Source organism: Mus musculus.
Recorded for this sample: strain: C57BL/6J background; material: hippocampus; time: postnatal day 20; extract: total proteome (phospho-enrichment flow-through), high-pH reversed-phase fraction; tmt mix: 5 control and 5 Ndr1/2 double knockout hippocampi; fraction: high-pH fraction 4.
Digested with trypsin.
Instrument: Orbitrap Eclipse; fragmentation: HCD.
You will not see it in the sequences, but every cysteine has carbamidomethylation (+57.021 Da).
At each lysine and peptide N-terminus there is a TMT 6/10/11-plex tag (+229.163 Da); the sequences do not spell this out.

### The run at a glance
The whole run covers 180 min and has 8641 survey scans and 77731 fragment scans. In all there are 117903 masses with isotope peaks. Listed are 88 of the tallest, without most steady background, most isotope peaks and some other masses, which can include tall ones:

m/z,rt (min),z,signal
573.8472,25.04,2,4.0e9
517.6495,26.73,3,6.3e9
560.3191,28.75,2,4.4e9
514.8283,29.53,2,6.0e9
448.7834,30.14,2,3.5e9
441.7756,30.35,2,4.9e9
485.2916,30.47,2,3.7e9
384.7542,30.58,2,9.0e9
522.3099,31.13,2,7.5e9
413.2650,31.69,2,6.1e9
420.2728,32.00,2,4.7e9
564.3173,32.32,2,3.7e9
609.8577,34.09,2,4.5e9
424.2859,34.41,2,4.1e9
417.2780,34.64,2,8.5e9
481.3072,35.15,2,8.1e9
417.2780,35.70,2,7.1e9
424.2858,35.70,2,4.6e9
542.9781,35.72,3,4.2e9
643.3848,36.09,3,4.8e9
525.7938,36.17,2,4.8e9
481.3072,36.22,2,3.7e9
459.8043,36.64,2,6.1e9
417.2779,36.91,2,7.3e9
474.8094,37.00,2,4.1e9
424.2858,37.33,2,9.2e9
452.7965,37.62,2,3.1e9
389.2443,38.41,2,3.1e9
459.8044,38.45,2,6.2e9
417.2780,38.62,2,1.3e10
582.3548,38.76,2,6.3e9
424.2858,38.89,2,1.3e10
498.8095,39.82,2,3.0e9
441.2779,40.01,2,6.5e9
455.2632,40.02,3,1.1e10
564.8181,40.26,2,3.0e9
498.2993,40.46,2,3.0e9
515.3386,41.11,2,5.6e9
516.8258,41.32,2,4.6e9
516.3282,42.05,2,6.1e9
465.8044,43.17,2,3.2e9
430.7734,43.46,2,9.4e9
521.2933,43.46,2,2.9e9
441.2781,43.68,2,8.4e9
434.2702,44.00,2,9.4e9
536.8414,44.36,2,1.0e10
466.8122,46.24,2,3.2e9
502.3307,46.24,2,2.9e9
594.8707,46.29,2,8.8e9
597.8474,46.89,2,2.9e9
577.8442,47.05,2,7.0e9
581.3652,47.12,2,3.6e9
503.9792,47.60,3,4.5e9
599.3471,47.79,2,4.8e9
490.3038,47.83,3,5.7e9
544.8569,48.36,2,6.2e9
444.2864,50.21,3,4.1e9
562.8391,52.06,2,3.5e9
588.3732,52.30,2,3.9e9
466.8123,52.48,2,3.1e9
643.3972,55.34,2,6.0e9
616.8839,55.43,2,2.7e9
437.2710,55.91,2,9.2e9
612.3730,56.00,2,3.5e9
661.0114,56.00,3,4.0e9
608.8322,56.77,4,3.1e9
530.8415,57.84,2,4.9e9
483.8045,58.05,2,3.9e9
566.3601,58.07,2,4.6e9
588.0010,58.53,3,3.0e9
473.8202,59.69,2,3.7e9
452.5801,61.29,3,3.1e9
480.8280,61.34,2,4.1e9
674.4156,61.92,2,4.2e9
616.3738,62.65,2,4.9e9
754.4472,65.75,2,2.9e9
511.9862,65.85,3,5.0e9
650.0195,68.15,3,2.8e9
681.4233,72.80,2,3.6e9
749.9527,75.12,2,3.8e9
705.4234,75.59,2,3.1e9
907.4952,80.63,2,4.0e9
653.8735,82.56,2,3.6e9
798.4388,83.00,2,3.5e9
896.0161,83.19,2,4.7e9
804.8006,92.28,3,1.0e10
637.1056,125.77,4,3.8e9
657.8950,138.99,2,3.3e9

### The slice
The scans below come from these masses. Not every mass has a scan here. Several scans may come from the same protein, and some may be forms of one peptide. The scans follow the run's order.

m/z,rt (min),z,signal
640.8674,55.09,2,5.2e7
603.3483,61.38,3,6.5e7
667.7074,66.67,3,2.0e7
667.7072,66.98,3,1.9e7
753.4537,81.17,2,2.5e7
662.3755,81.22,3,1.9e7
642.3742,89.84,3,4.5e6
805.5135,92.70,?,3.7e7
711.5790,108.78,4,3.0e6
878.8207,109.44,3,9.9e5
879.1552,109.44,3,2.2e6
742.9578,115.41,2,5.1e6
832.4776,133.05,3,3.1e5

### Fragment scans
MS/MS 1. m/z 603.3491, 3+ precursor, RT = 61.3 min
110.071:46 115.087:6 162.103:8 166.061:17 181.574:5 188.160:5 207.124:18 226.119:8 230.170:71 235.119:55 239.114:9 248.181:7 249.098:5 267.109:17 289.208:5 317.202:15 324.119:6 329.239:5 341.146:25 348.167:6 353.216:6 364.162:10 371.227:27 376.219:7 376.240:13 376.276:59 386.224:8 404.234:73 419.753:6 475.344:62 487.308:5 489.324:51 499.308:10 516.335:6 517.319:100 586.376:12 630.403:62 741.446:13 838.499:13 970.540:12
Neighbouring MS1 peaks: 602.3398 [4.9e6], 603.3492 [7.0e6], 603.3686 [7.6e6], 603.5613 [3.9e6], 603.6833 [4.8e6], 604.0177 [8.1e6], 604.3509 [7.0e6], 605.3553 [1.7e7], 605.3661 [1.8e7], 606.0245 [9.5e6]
Annotated peaks: 110.071 [imm H], 207.124 [int(PH-CO)], 226.119 [int(PQ)], 230.170 [intact tag], 235.119 [int(PH)], 239.114 [int(HE-CO)], 249.098 [int(HE-H2O)], 267.109 [int(HE)], 289.208 [a1], 317.202 [b1], 341.146 [int(PQD)], 364.162 [int(PHE)], 371.227 [y4²⁺], 376.240 [a2], 376.276 [y1], 386.224 [b2-H2O], 404.234 [b2], 419.753 [y5²⁺], 475.344 [y2], 489.324 [a3], 499.308 [b3-H2O], 517.319 [b3], 586.376 [y3-H2O], 630.403 [b4], 741.446 [y4], 838.499 [y5], 970.540 [b7]
Matches:
1. SSIIPQDPHEVK	99%

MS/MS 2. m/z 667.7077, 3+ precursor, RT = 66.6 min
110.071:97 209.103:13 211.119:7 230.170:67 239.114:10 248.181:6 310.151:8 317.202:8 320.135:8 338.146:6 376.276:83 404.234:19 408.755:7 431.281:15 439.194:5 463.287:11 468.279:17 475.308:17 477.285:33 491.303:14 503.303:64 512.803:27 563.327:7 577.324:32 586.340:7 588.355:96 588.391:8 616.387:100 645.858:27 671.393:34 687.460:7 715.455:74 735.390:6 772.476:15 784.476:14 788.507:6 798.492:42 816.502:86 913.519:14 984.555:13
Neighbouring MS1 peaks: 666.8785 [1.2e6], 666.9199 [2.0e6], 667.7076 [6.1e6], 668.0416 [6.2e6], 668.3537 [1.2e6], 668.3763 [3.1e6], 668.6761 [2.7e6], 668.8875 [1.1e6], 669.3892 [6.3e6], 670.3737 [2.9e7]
Annotated peaks: 110.071 [imm H], 209.103 [int(HA)], 211.119 [int(TH-CO)], 230.170 [intact tag], 239.114 [int(TH)], 310.151 [int(THA)], 317.202 [b1], 320.135 [int(HAE-H2O)], 338.146 [int(HAE)], 376.276 [y1], 404.234 [b2], 439.194 [int(THAE)], 468.279 [b7-H2O²⁺], 475.308 [a3], 477.285 [b7²⁺], 491.303 [y2], 503.303 [b3], 512.803 [b8²⁺], 577.324 [b9²⁺], 588.355 [y3], 588.391 [a4], 616.387 [b4], 671.393 [y4-CH4SO], 687.460 [a5], 715.455 [b5], 735.390 [y4], 784.476 [y5-CH4SO], 788.507 [a6], 798.492 [b6-H2O], 816.502 [b6], 913.519 [y6-CH4SO], 984.555 [y7-CH4SO]
Matches:
1. SSVLVTHAELM[Oxidation]PDK	99%

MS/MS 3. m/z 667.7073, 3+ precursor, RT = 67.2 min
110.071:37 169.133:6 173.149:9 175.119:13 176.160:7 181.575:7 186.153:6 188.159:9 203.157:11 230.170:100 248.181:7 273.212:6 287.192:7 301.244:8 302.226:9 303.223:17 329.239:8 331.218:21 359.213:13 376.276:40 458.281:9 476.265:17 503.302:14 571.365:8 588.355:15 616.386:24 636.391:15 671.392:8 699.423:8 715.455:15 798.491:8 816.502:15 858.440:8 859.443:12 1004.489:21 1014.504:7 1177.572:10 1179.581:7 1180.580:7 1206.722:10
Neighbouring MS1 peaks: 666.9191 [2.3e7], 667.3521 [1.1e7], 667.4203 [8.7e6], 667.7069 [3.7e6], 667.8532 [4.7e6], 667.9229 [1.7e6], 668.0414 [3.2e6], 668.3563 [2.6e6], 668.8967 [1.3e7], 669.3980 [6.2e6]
The same precursor as scan 2. The peaks in common include that scan's b3, b4, b5, b6, y1 and y3.
Annotated peaks: 110.071 [imm H], 230.170 [intact tag], 376.276 [y1], 503.302 [b3], 588.355 [y3], 616.386 [b4], 671.392 [y4-CH4SO], 715.455 [b5], 798.491 [b6-H2O], 816.502 [b6]
Matches:
1. SSVLVTHAELM[Oxidation]PDK	90%

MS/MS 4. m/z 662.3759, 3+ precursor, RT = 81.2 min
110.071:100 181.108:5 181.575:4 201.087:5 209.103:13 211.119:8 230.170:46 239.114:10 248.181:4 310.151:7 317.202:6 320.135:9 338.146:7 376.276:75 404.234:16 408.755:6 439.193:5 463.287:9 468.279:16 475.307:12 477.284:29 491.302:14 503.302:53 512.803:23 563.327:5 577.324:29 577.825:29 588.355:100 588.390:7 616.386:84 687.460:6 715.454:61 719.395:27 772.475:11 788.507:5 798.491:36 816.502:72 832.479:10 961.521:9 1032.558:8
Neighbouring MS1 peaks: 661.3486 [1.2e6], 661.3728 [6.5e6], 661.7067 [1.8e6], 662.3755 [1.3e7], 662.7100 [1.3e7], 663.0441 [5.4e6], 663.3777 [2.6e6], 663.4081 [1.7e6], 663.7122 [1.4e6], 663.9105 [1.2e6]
Against scan 3, this peptide measures about 15.99 Da lighter. Shared peaks include that scan's b3, b4, b5, b6, y1 and y3.
Annotated peaks: 110.071 [imm H], 181.108 [int(HA-CO)], 201.087 [int(AE)], 209.103 [int(HA)], 211.119 [int(TH-CO)], 230.170 [intact tag], 239.114 [int(TH)], 310.151 [int(THA)], 317.202 [b1], 320.135 [int(HAE-H2O)], 338.146 [int(HAE)], 376.276 [y1], 404.234 [b2], 439.193 [int(THAE)], 468.279 [b7-H2O²⁺], 475.307 [a3], 477.284 [b7²⁺], 491.302 [y2], 503.302 [b3], 512.803 [b8²⁺], 577.324 [b9²⁺], 577.825 [b9²⁺ iso1], 588.355 [y3], 588.390 [a4], 616.386 [b4], 687.460 [a5], 715.454 [b5], 719.395 [y4], 788.507 [a6], 798.491 [b6-H2O], 816.502 [b6], 832.479 [y5], 961.521 [y6], 1032.558 [y7]
Matches:
1. SSVLVTHAELMPDK	99%

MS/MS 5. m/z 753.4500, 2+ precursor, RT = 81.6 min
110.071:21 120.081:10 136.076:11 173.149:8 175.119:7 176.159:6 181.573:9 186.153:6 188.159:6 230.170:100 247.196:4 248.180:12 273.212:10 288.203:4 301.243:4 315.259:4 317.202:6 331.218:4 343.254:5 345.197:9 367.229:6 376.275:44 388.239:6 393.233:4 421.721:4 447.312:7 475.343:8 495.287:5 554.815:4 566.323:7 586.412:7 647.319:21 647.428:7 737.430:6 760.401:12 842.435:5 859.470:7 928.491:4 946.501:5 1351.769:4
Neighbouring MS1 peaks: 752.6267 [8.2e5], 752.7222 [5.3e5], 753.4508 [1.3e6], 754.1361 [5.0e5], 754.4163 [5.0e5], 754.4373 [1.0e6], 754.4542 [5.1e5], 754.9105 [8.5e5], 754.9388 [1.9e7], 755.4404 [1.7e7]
Annotated peaks: 230.170 [intact tag], 331.218 [b1], 376.275 [y1], 447.312 [y2], 647.319 [b4], 647.428 [y4], 760.401 [b5], 859.470 [b6], 928.491 [b7-H2O], 946.501 [b7]
Matches:
1. TNSDLVSLAK	99%

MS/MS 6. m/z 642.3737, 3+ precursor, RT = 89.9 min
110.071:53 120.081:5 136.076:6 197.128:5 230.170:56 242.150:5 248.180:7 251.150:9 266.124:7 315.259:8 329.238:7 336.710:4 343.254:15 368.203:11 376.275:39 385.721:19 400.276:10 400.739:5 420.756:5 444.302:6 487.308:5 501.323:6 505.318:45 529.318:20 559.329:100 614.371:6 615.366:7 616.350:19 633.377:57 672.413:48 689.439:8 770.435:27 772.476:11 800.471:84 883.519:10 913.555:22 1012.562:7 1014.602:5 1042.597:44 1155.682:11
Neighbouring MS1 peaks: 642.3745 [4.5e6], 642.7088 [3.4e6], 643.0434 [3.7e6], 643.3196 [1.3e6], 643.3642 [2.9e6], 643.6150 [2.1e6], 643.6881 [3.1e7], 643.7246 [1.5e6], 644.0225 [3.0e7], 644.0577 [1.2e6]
Annotated peaks: 110.071 [imm H], 230.170 [intact tag], 242.150 [int(IQ)], 251.150 [int(LH)], 266.124 [int(HQ)], 315.259 [a1], 343.254 [b1], 376.275 [y1], 385.721 [y4²⁺], 444.302 [b2], 487.308 [y2-H2O], 505.318 [y2], 559.329 [b3], 615.366 [y3-H2O], 616.350 [y3-NH3], 633.377 [y3], 672.413 [b4], 770.435 [y4], 772.476 [a5], 800.471 [b5], 883.519 [y5], 913.555 [b6], 1012.562 [y6], 1014.602 [a7], 1042.597 [b7], 1155.682 [b8]
Matches:
1. LTDIQIELHQEK	99%

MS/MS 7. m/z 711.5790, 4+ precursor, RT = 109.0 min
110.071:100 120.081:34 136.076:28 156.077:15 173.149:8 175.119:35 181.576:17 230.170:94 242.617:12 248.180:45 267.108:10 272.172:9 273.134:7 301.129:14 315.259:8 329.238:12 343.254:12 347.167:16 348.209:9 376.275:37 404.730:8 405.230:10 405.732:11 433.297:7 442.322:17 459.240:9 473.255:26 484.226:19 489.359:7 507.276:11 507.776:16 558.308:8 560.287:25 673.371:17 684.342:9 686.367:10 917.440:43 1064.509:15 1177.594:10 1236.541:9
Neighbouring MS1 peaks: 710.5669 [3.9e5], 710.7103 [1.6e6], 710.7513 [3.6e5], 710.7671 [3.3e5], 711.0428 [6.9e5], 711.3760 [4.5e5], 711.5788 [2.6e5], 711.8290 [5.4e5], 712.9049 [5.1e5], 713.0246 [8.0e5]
Annotated peaks: -
Matches: no confident match

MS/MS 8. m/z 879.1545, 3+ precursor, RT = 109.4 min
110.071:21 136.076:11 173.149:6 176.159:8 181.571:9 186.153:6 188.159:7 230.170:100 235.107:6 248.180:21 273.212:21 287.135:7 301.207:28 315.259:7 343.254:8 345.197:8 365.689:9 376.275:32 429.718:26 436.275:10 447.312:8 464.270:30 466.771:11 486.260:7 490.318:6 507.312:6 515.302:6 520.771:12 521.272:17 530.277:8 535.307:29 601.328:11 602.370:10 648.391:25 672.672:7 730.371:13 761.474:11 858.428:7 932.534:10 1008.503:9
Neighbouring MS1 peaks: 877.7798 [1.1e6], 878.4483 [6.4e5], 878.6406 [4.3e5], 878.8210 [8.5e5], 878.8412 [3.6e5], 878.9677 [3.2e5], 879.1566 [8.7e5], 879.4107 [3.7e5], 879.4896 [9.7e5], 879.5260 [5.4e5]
Annotated peaks: 136.076 [imm Y], 230.170 [intact tag], 273.212 [a1], 287.135 [int(QTG)], 301.207 [b1], 376.275 [y1], 436.275 [a2], 447.312 [y2], 464.270 [b2], 466.771 [y6²⁺], 507.312 [a3], 535.307 [b3], 648.391 [b4], 761.474 [b5], 932.534 [y6]
Matches:
1. AYALLQEQTGGIIDAEREAK isolated at M+1	90%

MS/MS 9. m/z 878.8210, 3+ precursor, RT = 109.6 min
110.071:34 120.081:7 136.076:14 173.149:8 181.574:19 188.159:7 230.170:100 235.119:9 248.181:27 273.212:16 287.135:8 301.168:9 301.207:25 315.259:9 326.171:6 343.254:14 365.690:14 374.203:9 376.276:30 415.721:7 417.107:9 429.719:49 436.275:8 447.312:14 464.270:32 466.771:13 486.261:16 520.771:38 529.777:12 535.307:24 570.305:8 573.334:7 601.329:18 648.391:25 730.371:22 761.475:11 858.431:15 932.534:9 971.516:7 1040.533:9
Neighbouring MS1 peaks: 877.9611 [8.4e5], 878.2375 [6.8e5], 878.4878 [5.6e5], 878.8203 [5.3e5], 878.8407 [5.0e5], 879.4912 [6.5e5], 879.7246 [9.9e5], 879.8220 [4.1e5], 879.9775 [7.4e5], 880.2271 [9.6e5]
Annotated peaks: 136.076 [imm Y], 230.170 [intact tag], 273.212 [a1], 287.135 [int(QTG)], 301.207 [b1], 376.276 [y1], 436.275 [a2], 447.312 [y2], 464.270 [b2], 466.771 [y6²⁺], 535.307 [b3], 648.391 [b4], 761.475 [b5], 932.534 [y6]
Matches:
1. AYALLQEQTGGIIDAEREAK	90%

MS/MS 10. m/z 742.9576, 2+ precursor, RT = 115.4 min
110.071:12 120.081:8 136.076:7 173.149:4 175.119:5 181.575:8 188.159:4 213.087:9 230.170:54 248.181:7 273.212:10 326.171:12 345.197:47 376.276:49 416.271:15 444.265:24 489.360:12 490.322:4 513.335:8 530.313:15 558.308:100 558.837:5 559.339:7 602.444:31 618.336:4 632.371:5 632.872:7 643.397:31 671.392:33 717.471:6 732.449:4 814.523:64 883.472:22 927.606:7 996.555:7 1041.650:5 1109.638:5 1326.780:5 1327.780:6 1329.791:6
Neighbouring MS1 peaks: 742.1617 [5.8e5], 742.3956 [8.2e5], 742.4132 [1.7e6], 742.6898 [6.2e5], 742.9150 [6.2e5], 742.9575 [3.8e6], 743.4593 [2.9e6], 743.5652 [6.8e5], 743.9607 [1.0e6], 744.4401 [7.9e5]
Annotated peaks: 213.087 [int(PD)], 230.170 [intact tag], 326.171 [int(IPD)], 345.197 [b1], 376.276 [y1], 416.271 [a2], 444.265 [b2], 489.360 [y2], 530.313 [a3], 558.308 [b3], 602.444 [y3], 643.397 [a4], 671.392 [b4], 717.471 [y4], 814.523 [y5], 883.472 [b6], 927.606 [y6], 996.555 [b7], 1041.650 [y7], 1109.638 [b8]
Matches:
1. DVNIPDLIK	99%

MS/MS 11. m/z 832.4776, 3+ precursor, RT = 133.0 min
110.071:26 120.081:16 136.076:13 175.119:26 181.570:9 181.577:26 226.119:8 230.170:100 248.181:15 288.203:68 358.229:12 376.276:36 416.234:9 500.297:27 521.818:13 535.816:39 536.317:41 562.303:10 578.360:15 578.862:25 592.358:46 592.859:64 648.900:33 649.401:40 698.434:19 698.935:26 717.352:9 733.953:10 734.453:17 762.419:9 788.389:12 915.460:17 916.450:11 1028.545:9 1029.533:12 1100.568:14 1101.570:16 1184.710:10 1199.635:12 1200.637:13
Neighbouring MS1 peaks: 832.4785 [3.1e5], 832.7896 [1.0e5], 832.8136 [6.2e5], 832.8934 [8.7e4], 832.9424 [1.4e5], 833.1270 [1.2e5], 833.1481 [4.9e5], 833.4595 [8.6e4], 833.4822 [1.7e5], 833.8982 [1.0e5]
Annotated peaks: 175.119 [y1], 230.170 [intact tag], 288.203 [y2], 416.234 [b2], 500.297 [b5²⁺], 535.816 [b6²⁺], 536.317 [b6²⁺ iso1], 592.358 [b7²⁺], 592.859 [b7²⁺ iso1], 648.900 [b8²⁺], 649.401 [b8²⁺ iso1], 698.434 [b9²⁺], 698.935 [b9²⁺ iso1], 717.352 [y6], 733.953 [b10²⁺], 734.453 [b10²⁺ iso1], 788.389 [y7], 916.450 [y8], 1029.533 [y9], 1100.568 [y10], 1101.570 [y10 iso1], 1199.635 [y11], 1200.637 [y11 iso1]
Matches:
1. GEKPEALIVALQAANEDLR	99%

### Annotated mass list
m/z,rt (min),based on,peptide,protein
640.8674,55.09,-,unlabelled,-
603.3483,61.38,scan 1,SSIIPQDPHEVK,Dmxl2
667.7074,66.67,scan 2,SSVLVTHAELM[Oxidation]PDK,Dmxl2
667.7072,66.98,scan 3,SSVLVTHAELM[Oxidation]PDK,Dmxl2
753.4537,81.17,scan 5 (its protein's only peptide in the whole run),TNSDLVSLAK,Cbr2 (rests on one peptide)
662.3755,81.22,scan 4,SSVLVTHAELMPDK,Dmxl2
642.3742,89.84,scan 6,LTDIQIELHQEK,Jakmip2
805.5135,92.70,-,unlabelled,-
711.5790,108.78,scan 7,unlabelled,-
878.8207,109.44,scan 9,AYALLQEQTGGIIDAEREAK,Jakmip2
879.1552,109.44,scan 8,AYALLQEQTGGIIDAEREAK isolated at M+1,Jakmip2
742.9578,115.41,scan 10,DVNIPDLIK,Jakmip2
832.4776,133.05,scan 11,GEKPEALIVALQAANEDLR,Jakmip2

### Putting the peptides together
- Scans 1, 2, 3 and 4: 2 peptides of DmX-like protein 2 (Dmxl2, Q8BPN8). These scans cover residues 205-216 and 325-338 of its 3032 residues.
- Scans 6, 8, 9, 10 and 11: 4 peptides of Janus kinase and microtubule interacting protein 2 (Jakmip2, D3YXK0). These scans cover residues 9-27, 30-41, 491-510 and 626-634 of its 820 residues.